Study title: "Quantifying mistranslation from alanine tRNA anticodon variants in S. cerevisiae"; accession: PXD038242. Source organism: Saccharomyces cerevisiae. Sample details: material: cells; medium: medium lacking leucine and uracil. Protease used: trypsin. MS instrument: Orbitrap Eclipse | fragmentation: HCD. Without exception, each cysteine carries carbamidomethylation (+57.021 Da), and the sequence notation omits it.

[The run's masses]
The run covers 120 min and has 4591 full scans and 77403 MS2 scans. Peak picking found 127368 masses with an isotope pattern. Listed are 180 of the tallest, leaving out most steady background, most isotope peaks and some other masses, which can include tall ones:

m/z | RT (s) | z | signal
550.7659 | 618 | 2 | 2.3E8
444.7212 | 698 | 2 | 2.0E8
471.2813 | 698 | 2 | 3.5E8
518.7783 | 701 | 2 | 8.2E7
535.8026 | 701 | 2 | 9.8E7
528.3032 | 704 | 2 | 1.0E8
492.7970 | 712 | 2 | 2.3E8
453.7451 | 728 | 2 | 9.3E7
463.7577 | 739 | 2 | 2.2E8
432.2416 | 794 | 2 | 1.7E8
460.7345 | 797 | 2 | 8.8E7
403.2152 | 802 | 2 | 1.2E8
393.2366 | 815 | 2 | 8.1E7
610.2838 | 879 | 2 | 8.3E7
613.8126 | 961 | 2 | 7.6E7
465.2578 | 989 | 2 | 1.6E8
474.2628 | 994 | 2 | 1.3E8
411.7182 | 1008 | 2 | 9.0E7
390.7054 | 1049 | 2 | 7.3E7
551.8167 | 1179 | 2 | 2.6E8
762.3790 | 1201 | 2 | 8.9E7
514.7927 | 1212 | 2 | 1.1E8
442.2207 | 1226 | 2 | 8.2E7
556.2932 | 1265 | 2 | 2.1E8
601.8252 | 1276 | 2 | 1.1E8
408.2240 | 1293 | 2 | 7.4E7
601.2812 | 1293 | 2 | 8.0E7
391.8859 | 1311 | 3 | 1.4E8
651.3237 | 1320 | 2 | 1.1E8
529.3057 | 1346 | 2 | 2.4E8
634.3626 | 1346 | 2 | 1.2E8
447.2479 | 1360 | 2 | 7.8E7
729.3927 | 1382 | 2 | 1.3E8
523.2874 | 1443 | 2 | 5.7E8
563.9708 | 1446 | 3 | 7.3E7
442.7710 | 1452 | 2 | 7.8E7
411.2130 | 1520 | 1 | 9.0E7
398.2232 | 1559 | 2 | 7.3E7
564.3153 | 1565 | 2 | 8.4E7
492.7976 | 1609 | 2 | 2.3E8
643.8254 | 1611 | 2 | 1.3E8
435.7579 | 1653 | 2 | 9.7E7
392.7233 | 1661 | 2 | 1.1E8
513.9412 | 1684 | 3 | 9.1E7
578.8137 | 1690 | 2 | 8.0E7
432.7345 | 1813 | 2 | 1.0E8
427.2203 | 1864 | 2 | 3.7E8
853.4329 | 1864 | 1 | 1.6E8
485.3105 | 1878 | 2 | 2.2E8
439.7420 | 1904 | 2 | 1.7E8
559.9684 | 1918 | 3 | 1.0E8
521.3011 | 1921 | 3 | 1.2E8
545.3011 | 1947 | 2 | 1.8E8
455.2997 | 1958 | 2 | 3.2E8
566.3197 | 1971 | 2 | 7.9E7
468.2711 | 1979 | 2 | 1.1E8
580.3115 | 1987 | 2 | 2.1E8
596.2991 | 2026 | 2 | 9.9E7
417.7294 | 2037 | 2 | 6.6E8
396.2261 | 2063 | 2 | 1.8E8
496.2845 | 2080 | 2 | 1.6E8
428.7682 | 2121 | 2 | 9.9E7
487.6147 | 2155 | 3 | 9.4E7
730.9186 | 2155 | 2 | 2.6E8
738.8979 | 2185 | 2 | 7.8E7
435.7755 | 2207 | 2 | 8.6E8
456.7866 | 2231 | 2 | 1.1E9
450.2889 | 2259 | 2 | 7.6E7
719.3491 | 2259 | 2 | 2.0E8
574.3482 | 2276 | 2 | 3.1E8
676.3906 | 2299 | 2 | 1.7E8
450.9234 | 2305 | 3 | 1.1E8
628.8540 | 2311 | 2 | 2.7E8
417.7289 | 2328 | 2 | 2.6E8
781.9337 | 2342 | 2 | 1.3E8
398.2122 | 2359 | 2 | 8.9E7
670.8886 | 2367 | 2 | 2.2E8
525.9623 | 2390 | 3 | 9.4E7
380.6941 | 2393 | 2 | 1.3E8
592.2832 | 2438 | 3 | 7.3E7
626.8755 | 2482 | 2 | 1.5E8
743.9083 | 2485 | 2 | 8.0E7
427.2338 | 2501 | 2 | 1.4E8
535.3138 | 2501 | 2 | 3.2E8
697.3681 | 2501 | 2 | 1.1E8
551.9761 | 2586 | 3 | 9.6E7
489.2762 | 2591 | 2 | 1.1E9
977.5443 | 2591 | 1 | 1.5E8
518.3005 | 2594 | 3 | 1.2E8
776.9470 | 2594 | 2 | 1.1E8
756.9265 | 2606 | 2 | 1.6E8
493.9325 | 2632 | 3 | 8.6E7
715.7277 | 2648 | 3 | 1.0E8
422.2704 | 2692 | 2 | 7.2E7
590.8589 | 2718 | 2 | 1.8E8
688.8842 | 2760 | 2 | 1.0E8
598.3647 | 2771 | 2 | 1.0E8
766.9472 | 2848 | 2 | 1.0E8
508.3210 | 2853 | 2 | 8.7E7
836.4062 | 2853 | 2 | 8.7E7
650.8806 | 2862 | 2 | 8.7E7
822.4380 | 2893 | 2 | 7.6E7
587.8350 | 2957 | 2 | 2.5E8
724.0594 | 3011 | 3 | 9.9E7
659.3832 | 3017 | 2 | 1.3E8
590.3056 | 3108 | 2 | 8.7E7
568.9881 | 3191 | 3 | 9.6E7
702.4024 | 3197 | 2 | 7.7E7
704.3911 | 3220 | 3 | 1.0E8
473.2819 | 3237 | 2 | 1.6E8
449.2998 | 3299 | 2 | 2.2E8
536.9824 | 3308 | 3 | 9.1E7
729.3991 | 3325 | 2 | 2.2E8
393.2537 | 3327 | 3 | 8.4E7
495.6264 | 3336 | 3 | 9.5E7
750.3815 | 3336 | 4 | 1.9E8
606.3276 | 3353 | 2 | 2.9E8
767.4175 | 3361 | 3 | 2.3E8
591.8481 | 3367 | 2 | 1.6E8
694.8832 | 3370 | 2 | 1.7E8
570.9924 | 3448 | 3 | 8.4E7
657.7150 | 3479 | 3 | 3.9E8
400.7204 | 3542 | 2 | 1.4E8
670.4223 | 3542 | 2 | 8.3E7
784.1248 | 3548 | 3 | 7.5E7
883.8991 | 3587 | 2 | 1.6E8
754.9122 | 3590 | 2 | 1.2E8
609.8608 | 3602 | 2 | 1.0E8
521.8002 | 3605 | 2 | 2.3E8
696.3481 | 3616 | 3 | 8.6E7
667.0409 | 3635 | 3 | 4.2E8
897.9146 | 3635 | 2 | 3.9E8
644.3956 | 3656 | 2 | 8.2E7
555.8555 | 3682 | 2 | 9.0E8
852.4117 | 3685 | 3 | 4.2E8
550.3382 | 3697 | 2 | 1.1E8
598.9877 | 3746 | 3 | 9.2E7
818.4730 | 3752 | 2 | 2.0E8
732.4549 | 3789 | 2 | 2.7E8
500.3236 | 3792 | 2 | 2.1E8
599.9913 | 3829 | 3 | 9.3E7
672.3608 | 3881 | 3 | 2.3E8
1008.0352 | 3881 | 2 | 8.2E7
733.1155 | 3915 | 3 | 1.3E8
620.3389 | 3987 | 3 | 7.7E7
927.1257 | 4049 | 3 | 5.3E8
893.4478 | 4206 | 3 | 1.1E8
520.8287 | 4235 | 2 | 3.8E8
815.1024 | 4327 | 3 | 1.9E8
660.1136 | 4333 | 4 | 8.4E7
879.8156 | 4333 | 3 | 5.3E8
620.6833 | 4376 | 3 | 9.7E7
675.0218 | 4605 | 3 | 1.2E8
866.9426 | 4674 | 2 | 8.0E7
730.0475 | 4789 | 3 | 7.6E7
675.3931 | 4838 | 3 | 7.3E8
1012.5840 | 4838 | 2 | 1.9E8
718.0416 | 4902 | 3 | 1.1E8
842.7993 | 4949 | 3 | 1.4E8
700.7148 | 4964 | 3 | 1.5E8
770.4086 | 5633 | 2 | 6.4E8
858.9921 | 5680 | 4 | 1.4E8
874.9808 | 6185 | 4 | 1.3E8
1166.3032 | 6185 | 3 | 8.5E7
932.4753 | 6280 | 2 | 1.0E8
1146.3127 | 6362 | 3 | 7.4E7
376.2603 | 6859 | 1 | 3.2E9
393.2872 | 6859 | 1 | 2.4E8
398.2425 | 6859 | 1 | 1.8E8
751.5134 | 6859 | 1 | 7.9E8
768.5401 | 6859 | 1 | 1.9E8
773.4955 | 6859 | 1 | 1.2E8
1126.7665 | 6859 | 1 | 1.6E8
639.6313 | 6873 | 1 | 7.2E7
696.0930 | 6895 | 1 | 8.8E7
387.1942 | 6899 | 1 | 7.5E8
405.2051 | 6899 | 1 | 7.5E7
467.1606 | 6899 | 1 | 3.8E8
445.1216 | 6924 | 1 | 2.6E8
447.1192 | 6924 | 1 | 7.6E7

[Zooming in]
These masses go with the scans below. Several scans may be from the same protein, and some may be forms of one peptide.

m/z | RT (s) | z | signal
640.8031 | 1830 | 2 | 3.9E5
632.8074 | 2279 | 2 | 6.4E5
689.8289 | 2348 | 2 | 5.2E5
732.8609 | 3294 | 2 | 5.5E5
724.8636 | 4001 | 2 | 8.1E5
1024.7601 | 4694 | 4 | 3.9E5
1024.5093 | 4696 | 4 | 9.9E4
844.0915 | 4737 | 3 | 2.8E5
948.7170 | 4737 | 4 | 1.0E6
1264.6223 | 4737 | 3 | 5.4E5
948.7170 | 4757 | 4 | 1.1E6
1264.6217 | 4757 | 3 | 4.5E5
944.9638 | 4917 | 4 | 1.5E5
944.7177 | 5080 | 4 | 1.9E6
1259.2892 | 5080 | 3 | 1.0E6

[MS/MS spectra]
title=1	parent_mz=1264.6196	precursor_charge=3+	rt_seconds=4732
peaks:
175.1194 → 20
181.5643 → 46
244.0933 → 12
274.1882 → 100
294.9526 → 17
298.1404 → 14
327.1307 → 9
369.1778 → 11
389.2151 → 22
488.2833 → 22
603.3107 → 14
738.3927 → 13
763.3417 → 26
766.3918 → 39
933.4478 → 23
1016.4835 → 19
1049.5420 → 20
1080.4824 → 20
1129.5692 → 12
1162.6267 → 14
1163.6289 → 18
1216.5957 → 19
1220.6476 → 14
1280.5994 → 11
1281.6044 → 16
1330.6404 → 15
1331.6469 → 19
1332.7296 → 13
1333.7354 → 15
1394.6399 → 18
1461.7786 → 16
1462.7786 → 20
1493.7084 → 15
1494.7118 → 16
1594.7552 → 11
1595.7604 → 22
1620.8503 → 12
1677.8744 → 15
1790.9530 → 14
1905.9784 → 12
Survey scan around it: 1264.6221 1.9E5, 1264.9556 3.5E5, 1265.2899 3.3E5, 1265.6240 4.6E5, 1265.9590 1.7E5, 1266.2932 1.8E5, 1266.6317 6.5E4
Peaks accounted for: y1 +R 175.1194; y2 +V 274.1882; y3 +D 389.2151; y4 +V 488.2833; y5 +D 603.3107; y6 +C 763.3417; y7 +K(ac) 933.4478; y8 +M(ox) 1080.4824; y10 +SI 1280.5994; y11 +N 1394.6399; b3 +APE 298.1404; b4 +A 369.1778; b7 +LFH 766.3918; b10 +PSV 1049.5420; b11 +L 1162.6267; b13 +GL 1332.7296; b14 +E 1461.7786; y8-CH4SO 1016.4835; y9-CH4SO 1129.5692; y10-CH4SO 1216.5957; y11-CH4SO 1330.6404; y12-CH4SO 1493.7084; y13-CH4SO 1594.7552; a7 738.3927; int. DQ 244.0933; b11 isotope 1163.6289; y10 isotope 1281.6044; y11-CH4SO isotope 1331.6469; b13 isotope 1333.7354; b14 isotope 1462.7786; y12-CH4SO isotope 1494.7118
Likeliest peptide: APEALFHPSVLGLESAGIDQTTYNSIM(ox)K(ac)CDVDVR (prob. 0.99)

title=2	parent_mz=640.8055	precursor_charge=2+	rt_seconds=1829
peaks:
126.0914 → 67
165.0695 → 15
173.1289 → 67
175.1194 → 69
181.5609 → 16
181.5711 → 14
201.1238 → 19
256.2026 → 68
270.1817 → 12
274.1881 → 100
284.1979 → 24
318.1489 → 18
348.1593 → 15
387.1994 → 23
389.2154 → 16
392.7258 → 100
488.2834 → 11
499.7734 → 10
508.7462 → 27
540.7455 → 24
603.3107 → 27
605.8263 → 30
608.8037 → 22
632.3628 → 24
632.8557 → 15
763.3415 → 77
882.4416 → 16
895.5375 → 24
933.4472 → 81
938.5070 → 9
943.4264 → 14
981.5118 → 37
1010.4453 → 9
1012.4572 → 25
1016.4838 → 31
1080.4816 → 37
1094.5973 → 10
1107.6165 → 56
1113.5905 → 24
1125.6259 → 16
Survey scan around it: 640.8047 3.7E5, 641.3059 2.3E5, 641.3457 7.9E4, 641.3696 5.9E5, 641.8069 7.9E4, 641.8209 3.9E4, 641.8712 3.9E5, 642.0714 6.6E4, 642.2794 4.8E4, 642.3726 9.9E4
Relative to scan 1, the neutral mass is about 2511.24 Da lighter. The peaks in common include scan 1's y1, y2, y3, y4, y5, y6, y7 and y8.
Peaks accounted for: y1 +R 175.1194; y2 +V 274.1881; y3 +D 389.2154; y4 +V 488.2834; y5 +D 603.3107; y6 +C 763.3415; y7 +K(ac) 933.4472; y8 +M(ox) 1080.4816; y8^2 540.7455; b2 +SI 201.1238; b3 +M(ox) 348.1593; y8-CH4SO 1016.4838; y8-CH4SO^2 508.7462; b8-CH4SO 943.4264; a2 173.1289; precursor-CH4SO^2 608.8037; int. M(ox)K(ac) 318.1489; imm. K(ac)-NH3 126.0914
Likeliest peptide: SIM(ox)K(ac)CDVDVR (prob. 0.99)

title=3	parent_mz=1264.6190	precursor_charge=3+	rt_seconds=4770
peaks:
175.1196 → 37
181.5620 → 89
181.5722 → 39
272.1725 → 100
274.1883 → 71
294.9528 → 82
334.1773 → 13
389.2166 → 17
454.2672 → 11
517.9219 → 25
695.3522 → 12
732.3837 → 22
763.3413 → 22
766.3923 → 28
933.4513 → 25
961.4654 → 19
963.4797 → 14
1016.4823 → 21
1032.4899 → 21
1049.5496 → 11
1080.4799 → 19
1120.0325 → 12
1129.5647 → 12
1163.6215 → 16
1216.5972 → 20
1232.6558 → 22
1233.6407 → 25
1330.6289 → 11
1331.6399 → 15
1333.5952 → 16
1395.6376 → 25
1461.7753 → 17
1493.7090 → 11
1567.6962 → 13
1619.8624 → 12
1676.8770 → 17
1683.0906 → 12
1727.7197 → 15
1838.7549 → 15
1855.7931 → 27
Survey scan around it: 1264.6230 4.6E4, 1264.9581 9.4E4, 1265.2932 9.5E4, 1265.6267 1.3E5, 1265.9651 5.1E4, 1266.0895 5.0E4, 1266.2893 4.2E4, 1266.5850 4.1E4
The same precursor as scan 1. Shared peaks include scan 1's b10, b14, y1, y2, y3, y6, y7 and y8.
Peaks accounted for: y1 +R 175.1196; y2 +V 274.1883; y3 +D 389.2166; y6 +CDV 763.3413; y7 +K(ac) 933.4513; y8 +M(ox) 1080.4799; b7 766.3923; b10 +PSV 1049.5496; b14 1461.7753; b16 +SA 1619.8624; b17 +G 1676.8770; y8-CH4SO 1016.4823; y12-CH4SO 1493.7090; int. PSVLG 454.2672; int. PEALFH 695.3522
Likeliest peptide: APEALFHPSVLGLESAGIDQTTYNSIM(ox)K(ac)CDVDVR (prob. 0.90)

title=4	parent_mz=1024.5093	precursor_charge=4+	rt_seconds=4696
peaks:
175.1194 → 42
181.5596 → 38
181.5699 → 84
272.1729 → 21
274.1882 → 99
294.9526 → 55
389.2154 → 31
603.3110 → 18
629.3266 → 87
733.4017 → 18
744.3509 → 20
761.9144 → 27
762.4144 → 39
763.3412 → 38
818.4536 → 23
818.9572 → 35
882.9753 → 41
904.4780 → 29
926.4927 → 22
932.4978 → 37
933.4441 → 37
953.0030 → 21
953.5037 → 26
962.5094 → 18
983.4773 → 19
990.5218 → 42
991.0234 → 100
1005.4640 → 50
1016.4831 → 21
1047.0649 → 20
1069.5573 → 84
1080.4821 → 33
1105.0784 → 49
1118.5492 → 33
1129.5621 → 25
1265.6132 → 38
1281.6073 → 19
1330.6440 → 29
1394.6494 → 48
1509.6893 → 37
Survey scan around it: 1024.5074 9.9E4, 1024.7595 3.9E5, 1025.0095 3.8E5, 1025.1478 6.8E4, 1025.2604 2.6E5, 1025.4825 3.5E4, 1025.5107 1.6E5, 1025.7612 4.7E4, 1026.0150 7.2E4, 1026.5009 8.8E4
Relative to scan 1, the neutral mass is about 303.17 Da heavier. The peaks in common include scan 1's y1, y2, y3, y5, y6, y7, y8 and y11. Shifted by that mass: scan 1's b7 to 1069.5573 (b9 here).
Peaks accounted for: y1 +R 175.1194; y2 +V 274.1882; y3 +D 389.2154; y5 +DV 603.3110; y6 +C 763.3412; y7 +K(ac) 933.4441; y8 +M(ox) 1080.4821; y11 +NSI 1394.6494; b8 932.4978; b9 +H 1069.5573; b13^2 733.4017; b14^2 +G 761.9144; b15^2 +L 818.4536; b16^2 +E 882.9753; b17^2 +S 926.4927; b19^2 +AG 990.5218; b20^2 +I 1047.0649; y8-CH4SO 1016.4831; y9-CH4SO 1129.5621; y11-CH4SO 1330.6440; b18-H2O^2 953.0030; b18-NH3^2 953.5037; b14^2 isotope 762.4144; b15^2 isotope 818.9572
Likeliest peptide: FRAPEALFHPSVLGLESAGIDQTTYNSIM(ox)K(ac)CDVDVR (prob. 0.90)

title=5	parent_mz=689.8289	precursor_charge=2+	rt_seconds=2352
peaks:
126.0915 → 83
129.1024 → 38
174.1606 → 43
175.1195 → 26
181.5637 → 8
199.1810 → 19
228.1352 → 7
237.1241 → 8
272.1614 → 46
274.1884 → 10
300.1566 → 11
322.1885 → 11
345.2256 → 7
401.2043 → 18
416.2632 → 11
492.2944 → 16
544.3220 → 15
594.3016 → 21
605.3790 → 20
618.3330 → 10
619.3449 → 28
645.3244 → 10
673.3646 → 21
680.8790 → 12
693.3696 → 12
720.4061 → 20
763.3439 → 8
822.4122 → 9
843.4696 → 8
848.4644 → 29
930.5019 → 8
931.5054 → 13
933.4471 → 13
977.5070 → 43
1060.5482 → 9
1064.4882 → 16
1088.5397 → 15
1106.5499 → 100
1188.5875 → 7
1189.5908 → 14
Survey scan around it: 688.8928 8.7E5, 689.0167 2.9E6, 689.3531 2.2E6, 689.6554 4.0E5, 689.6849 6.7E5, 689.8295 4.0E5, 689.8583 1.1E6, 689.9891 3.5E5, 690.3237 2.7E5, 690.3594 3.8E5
Relative to scan 2, the neutral mass is about 98.05 Da heavier. Recurring here: that scan's y1, y2, y6 and y7.
Peaks accounted for: y1 +R 175.1195; y2 +V 274.1884; y6 763.3439; y7 +K(ac) 933.4471; y8 +M 1064.4882; imm. K(ac)-NH3 126.0915
Likeliest peptide: NSIMK(ac)CDVDVR (prob. 0.80)

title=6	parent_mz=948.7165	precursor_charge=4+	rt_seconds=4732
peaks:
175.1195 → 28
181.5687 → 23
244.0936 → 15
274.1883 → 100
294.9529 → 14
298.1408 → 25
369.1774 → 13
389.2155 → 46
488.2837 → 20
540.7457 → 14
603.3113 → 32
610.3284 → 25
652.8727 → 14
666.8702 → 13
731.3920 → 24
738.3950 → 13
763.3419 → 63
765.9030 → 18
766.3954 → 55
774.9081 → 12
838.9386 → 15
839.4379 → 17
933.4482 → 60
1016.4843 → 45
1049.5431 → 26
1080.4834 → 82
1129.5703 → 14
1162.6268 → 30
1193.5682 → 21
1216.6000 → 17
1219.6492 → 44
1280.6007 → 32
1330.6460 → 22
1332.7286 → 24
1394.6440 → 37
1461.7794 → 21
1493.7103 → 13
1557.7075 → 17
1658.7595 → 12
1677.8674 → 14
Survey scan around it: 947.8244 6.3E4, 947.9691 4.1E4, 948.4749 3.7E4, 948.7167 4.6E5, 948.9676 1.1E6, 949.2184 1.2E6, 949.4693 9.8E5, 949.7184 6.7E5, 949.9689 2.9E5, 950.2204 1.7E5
The same neutral mass as scan 1, at another charge and at about the same time. Recurring here: that scan's y3, y4, y5, y6, y7, y8, y10 and y11.
Peaks accounted for: y1 +R 175.1195; y2 +V 274.1883; y3 +D 389.2155; y4 +V 488.2837; y5 +D 603.3113; y6 +C 763.3419; y7 +K(ac) 933.4482; y8 +M(ox) 1080.4834; y8^2 540.7457; y9 +I 1193.5682; y10 +S 1280.6007; y11 +N 1394.6440; y12 +Y 1557.7075; y13 +T 1658.7595; b3 +APE 298.1408; b4 +A 369.1774; b7 +LFH 766.3954; b10 +PSV 1049.5431; b11 +L 1162.6268; b12 +G 1219.6492; b12^2 610.3284; b13 +L 1332.7286; b13^2 666.8702; b14 +E 1461.7794; b14^2 731.3920; b15^2 +S 774.9081; b17^2 +AG 838.9386; y8-CH4SO 1016.4843; y9-CH4SO 1129.5703; y10-CH4SO 1216.6000; y11-CH4SO 1330.6460; y12-CH4SO 1493.7103; b15-H2O^2 765.9030; a7 738.3950; int. DQ 244.0936; b17^2 isotope 839.4379
Likeliest peptide: APEALFHPSVLGLESAGIDQTTYNSIM(ox)K(ac)CDVDVR (prob. 0.99)

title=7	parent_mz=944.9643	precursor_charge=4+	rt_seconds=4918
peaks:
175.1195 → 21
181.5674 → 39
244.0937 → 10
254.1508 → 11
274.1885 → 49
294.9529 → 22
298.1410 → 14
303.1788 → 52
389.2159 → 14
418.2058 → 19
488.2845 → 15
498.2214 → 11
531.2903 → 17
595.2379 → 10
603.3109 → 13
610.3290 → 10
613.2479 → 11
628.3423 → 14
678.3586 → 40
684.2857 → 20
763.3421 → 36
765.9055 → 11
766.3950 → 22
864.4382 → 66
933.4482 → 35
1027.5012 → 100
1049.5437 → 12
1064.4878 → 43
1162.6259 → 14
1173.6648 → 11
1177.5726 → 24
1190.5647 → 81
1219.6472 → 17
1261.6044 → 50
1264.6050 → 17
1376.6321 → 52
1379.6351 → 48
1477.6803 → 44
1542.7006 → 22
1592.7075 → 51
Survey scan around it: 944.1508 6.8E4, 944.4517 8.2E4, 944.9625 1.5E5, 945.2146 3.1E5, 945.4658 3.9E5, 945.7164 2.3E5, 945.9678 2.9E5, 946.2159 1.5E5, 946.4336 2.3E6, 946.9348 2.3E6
Against scan 3, the neutral mass is about 15.01 Da lighter. The peaks in common include that scan's b7, b10, y1, y2, y3, y6 and y7.
Peaks accounted for: y1 +R 175.1195; y2 +V 274.1885; y3 +D 389.2159; y4 +V 488.2845; y5 +D 603.3109; y6 +C 763.3421; y7 +K(ac) 933.4482; y8 +M 1064.4878; y9 +I 1177.5726; y10 +S 1264.6050; y11 +N(deam) 1379.6351; y12 +Y 1542.7006; b3 +APE 298.1410; b7 766.3950; b10 +PSV 1049.5437; b11 +L 1162.6259; b12 +G 1219.6472; b12^2 610.3290; b15-H2O^2 765.9055
Likeliest peptide: APEALFHPSVLGLESAGIDQTTYN(deam)SIMK(ac)CDVDVR (prob. 0.90)

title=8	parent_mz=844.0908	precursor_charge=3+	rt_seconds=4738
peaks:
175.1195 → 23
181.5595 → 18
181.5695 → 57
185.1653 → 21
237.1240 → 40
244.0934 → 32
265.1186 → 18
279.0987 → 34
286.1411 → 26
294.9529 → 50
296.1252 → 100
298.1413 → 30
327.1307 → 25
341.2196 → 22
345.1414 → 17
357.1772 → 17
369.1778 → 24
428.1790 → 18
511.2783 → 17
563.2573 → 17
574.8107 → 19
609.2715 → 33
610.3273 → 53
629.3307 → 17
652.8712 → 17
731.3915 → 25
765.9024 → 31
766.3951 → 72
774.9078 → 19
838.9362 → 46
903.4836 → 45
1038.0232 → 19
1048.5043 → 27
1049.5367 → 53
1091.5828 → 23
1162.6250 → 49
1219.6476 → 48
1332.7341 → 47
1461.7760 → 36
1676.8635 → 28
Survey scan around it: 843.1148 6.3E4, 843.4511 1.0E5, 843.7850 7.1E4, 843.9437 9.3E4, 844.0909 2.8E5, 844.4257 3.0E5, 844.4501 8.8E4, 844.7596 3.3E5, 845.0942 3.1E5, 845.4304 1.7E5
Compared with scan 7, the neutral mass is about 1246.58 Da lighter. Recurring here: that scan's b3, b7, b10, b11, b12 and b12^2. Shifted by that mass: scan 7's y12 to 296.1252 (y2 here).
Peaks accounted for: y2 +YN 296.1252; b3 +APE 298.1413; b4 +A 369.1778; b6 +LF 629.3307; b7 +H 766.3951; b10 +PSV 1049.5367; b11 +L 1162.6250; b12 +G 1219.6476; b12^2 610.3273; b13 +L 1332.7341; b14 +E 1461.7760; b14^2 731.3915; b15^2 +S 774.9078; b17 +AG 1676.8635; b17^2 838.9362; y2-NH3 279.0987; b15-H2O^2 765.9024; int. TY-CO 237.1240; int. DQ 244.0934; int. TY 265.1186; int. GID 286.1411; int. DQT-H2O 327.1307; int. DQT 345.1414; int. IDQ 357.1772
Likeliest peptide: APEALFHPSVLGLESAGIDQTTYN (prob. 0.99)

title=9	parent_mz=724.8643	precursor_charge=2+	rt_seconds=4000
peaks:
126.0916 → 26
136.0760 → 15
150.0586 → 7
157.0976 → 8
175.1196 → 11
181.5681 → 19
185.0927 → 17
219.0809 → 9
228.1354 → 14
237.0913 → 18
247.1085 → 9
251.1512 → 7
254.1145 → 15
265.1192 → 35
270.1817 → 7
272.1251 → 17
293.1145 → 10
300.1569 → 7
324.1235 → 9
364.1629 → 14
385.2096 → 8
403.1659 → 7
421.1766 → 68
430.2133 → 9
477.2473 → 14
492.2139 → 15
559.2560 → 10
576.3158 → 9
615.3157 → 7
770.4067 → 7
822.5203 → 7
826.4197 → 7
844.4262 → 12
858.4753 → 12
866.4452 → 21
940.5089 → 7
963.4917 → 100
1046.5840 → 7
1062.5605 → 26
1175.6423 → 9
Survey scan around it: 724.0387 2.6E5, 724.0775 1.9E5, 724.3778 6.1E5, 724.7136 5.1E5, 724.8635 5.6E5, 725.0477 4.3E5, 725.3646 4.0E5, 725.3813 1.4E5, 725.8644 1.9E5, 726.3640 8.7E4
Peaks accounted for: y1 +M 150.0586; y2 +S 237.0913; y3 +S 324.1235; y4 +P 421.1766; y5 +A 492.2139; b3 +MQK(ac) 430.2133; b4 +E 559.2560; b7 +ITA 844.4262; y2-H2O 219.0809; y4-H2O 403.1659; b7-H2O 826.4197; int. PSS-H2O 254.1145; int. PSS 272.1251; imm. K(ac)-NH3 126.0916
Likeliest peptide: MQK(ac)EITALAPSSM (prob. 0.99)

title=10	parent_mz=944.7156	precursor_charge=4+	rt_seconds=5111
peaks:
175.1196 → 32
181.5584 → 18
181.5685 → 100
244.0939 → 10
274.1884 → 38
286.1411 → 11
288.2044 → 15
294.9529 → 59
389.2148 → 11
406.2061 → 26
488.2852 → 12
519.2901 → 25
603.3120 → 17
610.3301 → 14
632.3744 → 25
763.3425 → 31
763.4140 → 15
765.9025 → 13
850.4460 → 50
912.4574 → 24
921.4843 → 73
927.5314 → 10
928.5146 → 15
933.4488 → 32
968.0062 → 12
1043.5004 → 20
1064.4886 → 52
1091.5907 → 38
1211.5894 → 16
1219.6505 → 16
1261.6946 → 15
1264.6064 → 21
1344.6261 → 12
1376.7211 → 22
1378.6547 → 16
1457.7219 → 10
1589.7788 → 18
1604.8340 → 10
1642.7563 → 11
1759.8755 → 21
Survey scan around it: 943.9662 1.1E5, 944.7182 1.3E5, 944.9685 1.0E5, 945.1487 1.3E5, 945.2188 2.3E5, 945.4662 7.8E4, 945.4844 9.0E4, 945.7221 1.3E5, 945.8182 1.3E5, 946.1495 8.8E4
Relative to scan 7, this peptide measures about 0.99 Da lighter. Shared peaks include that scan's y2, y3, y4, y5, y6, y7, y8 and y10. Shifted by that mass: that scan's y11 to 1378.6547.
Peaks accounted for: y1 +R 175.1196; y2 +V 274.1884; y3 +D 389.2148; y4 +V 488.2852; y5 +D 603.3120; y6 +C 763.3425; y7 +K(ac) 933.4488; y8 +M 1064.4886; y10 +SI 1264.6064; y11 +N 1378.6547; y13 +TY 1642.7563; b12 1219.6505; b12^2 610.3301; b15-H2O^2 765.9025; int. GID 286.1411
Likeliest peptide: APEALFHPSVLGLESAGIDQTTYNSIMK(ac)CDVDVR (prob. 0.90)

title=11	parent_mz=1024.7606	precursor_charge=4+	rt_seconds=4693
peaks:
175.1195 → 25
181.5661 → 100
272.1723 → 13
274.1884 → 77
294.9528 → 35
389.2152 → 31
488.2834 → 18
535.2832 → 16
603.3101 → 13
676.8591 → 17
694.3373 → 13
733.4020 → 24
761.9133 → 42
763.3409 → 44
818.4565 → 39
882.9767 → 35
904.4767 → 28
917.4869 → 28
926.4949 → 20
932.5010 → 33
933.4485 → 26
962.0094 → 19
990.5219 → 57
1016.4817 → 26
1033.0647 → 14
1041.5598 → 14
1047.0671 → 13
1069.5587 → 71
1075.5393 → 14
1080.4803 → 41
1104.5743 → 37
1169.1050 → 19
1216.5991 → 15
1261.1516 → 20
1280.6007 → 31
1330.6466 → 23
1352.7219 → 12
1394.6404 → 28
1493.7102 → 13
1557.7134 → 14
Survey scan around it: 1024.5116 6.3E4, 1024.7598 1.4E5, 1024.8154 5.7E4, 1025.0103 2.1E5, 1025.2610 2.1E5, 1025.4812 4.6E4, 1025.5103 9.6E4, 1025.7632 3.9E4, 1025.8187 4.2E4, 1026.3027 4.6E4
Peaks accounted for: y1 +R 175.1195; y2 +V 274.1884; y3 +D 389.2152; y4 +V 488.2834; y5 +D 603.3101; y6 +C 763.3409; y7 +K(ac) 933.4485; y8 +M(ox) 1080.4803; y10 +SI 1280.6007; y11 +N 1394.6404; y12 +Y 1557.7134; b8 932.5010; b9 +H 1069.5587; b9^2 535.2832; b12 +PSV 1352.7219; b12^2 676.8591; b13^2 +L 733.4020; b14^2 +G 761.9133; b15^2 +L 818.4565; b16^2 +E 882.9767; b17^2 +S 926.4949; b18^2 +A 962.0094; b19^2 +G 990.5219; b20^2 +I 1047.0671; b21^2 +D 1104.5743; y8-CH4SO 1016.4817; y10-CH4SO 1216.5991; y11-CH4SO 1330.6466; y12-CH4SO 1493.7102; b17-H2O^2 917.4869; b24-NH3^2 1261.1516; a9 1041.5598
Likeliest peptide: FRAPEALFHPSVLGLESAGIDQTTYNSIM(ox)K(ac)CDVDVR as its M+1 isotope (prob. 0.98)

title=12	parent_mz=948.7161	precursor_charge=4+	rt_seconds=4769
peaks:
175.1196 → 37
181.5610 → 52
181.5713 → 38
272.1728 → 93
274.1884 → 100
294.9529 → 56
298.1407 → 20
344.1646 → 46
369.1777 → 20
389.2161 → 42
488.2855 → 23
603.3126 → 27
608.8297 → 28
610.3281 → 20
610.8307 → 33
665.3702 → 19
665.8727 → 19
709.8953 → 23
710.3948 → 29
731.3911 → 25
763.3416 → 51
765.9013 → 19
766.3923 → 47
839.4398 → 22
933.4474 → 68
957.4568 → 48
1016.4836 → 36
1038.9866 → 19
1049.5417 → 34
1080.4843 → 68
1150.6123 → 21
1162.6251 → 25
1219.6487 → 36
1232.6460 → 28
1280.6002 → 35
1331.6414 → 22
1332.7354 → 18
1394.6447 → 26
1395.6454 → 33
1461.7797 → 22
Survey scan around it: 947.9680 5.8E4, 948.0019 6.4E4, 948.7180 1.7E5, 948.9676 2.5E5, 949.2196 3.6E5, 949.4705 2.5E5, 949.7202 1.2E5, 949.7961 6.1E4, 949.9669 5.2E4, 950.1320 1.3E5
The same neutral mass as scan 3, in a different charge state and at about the same time. The peaks in common include that scan's b10, b14, y1, y2, y3, y6, y7 and y8.
Peaks accounted for: y1 +R 175.1196; y2 +V 274.1884; y3 +D 389.2161; y4 +V 488.2855; y5 +D 603.3126; y6 +C 763.3416; y7 +K(ac) 933.4474; y8 +M(ox) 1080.4843; y10 +SI 1280.6002; y11 +N 1394.6447; b3 +APE 298.1407; b4 +A 369.1777; b7 +LFH 766.3923; b10 +PSV 1049.5417; b11 +L 1162.6251; b12 +G 1219.6487; b12^2 610.3281; b13 +L 1332.7354; b14 +E 1461.7797; b14^2 731.3911; y8-CH4SO 1016.4836; b15-H2O^2 765.9013; y11 isotope 1395.6454
Likeliest peptide: APEALFHPSVLGLESAGIDQTTYNSIM(ox)K(ac)CDVDVR (prob. 0.99)

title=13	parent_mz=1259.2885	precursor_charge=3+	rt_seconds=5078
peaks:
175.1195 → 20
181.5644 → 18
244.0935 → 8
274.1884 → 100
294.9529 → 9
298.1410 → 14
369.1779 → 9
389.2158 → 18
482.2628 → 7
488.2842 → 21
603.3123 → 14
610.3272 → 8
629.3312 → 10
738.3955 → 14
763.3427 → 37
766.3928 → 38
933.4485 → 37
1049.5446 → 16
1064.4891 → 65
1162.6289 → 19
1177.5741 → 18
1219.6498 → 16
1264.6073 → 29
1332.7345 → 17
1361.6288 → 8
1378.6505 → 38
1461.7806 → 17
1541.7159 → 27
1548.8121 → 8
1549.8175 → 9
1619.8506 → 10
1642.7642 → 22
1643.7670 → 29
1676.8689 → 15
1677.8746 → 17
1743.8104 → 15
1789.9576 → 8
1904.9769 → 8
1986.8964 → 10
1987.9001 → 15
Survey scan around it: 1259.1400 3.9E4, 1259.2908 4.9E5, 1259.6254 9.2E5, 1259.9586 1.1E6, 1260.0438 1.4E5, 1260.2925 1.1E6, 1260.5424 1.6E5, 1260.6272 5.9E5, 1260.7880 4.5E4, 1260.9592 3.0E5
The same neutral mass as scan 10, at another charge. Shared peaks include that scan's y4, y5, y6, y7, y8, y10, y11 and y13.
Peaks accounted for: y1 +R 175.1195; y2 +V 274.1884; y3 +D 389.2158; y4 +V 488.2842; y5 +D 603.3123; y6 +C 763.3427; y7 +K(ac) 933.4485; y8 +M 1064.4891; y9 +I 1177.5741; y10 +S 1264.6073; y11 +N 1378.6505; y12 +Y 1541.7159; y13 +T 1642.7642; y14 +T 1743.8104; y16 +DQ 1986.8964; b3 +APE 298.1410; b4 +A 369.1779; b5 +L 482.2628; b6 +F 629.3312; b7 +H 766.3928; b10 +PSV 1049.5446; b11 +L 1162.6289; b12 +G 1219.6498; b12^2 610.3272; b13 +L 1332.7345; b14 +E 1461.7806; b15 +S 1548.8121; b16 +A 1619.8506; b17 +G 1676.8689; b18 +I 1789.9576; b19 +D 1904.9769; y11-NH3 1361.6288; a7 738.3955; int. DQ 244.0935; b15 isotope 1549.8175; y13 isotope 1643.7670; b17 isotope 1677.8746; y16 isotope 1987.9001
Likeliest peptide: APEALFHPSVLGLESAGIDQTTYNSIMK(ac)CDVDVR (prob. 0.99)

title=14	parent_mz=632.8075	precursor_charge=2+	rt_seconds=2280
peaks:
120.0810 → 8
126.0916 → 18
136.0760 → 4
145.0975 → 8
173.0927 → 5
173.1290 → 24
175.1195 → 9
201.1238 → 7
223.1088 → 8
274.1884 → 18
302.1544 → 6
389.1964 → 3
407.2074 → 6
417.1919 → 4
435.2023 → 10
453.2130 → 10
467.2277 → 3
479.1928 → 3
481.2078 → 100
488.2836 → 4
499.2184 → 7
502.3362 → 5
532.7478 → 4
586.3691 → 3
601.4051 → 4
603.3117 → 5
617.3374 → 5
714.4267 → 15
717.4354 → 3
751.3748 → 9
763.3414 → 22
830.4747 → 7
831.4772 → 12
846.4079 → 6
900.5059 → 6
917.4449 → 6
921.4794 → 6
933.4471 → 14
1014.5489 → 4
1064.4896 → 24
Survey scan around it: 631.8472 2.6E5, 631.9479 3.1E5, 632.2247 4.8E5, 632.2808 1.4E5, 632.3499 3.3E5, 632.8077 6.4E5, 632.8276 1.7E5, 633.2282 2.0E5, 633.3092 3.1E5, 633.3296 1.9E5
Relative to scan 2, this peptide measures about 16.00 Da lighter. The peaks in common include that scan's b2, y1, y2, y4, y5, y6 and y7. Moved by the same mass, divided by the ion's charge: that scan's y8 to 1064.4896, y8^2 to 532.7478.
Peaks accounted for: y1 +R 175.1195; y2 +V 274.1884; y4 +VD 488.2836; y5 +D 603.3117; y6 +C 763.3414; y7 +K(ac) 933.4471; y7^2 467.2277; y8 +M 1064.4896; y8^2 532.7478; b2 +SI 201.1238; a2 173.1290; imm. K(ac)-NH3 126.0916
Likeliest peptide: SIMK(ac)CDVDVR (prob. 0.99)

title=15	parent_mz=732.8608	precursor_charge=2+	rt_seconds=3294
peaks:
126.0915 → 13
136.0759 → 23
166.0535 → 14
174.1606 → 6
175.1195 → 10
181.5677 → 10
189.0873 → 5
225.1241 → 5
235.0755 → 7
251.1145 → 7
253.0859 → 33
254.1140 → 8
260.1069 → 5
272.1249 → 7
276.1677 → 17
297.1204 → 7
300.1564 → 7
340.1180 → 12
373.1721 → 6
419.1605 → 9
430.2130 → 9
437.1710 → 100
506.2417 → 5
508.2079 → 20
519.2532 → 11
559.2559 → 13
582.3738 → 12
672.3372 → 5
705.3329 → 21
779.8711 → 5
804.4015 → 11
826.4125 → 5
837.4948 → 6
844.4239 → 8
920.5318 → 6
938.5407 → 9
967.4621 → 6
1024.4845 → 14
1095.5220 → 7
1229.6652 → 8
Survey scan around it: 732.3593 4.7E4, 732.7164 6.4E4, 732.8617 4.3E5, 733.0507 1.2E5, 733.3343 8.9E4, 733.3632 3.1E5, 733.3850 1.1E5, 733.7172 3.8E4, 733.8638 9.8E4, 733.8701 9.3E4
Against scan 9, the neutral mass is about 15.99 Da heavier. The peaks in common include scan 9's b3, b4 and b7. Shifted by that mass: that scan's y1 to 166.0535, y2 to 253.0859, y3 to 340.1180, y4 to 437.1710, y5 to 508.2079.
Peaks accounted for: y1 +M(ox) 166.0535; y2 +S 253.0859; y3 +S 340.1180; y4 +P 437.1710; y5 +A 508.2079; b2 +MQ 260.1069; b3 +K(ac) 430.2130; b4 +E 559.2559; b5 +I 672.3372; b7 +TA 844.4239; y2-CH4SO 189.0873; y2-H2O 235.0755; y4-CH4SO 373.1721; y4-H2O 419.1605; b7-H2O 826.4125; int. PSS-H2O 254.1140; int. PSS 272.1249; int. K(ac)E 300.1564; imm. K(ac)-NH3 126.0915
Likeliest peptide: MQK(ac)EITALAPSSM(ox) (prob. 0.99)

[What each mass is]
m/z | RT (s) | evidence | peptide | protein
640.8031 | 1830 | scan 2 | SIM(ox)K(ac)CDVDVR | ACT1
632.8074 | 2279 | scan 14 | SIMK(ac)CDVDVR | ACT1
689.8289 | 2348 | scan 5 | NSIMK(ac)CDVDVR (uncertain) | ACT1, if the peptide is right
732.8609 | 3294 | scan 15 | MQK(ac)EITALAPSSM(ox) | ACT1
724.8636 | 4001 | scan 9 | MQK(ac)EITALAPSSM | ACT1
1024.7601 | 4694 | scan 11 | FRAPEALFHPSVLGLESAGIDQTTYNSIM(ox)K(ac)CDVDVR as its M+1 isotope | ACT1
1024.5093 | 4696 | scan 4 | FRAPEALFHPSVLGLESAGIDQTTYNSIM(ox)K(ac)CDVDVR | ACT1
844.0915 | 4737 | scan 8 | APEALFHPSVLGLESAGIDQTTYN | ACT1
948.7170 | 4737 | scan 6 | APEALFHPSVLGLESAGIDQTTYNSIM(ox)K(ac)CDVDVR | ACT1
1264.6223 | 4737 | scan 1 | APEALFHPSVLGLESAGIDQTTYNSIM(ox)K(ac)CDVDVR | ACT1
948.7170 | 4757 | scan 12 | APEALFHPSVLGLESAGIDQTTYNSIM(ox)K(ac)CDVDVR | ACT1
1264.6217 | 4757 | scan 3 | APEALFHPSVLGLESAGIDQTTYNSIM(ox)K(ac)CDVDVR | ACT1
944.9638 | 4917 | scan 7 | APEALFHPSVLGLESAGIDQTTYN(deam)SIMK(ac)CDVDVR | ACT1
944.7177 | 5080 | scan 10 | APEALFHPSVLGLESAGIDQTTYNSIMK(ac)CDVDVR | ACT1
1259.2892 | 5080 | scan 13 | APEALFHPSVLGLESAGIDQTTYNSIMK(ac)CDVDVR | ACT1

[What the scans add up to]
- Scans 1, 2, 3, 4, 6, 7, 8, 9, 10, 11, 12, 13, 14 and 15: 5 peptides of Actin (ACT1, P60010). These scans cover residues 255-290 and 313-325 of its 375 residues. Scan 5 may belong here too.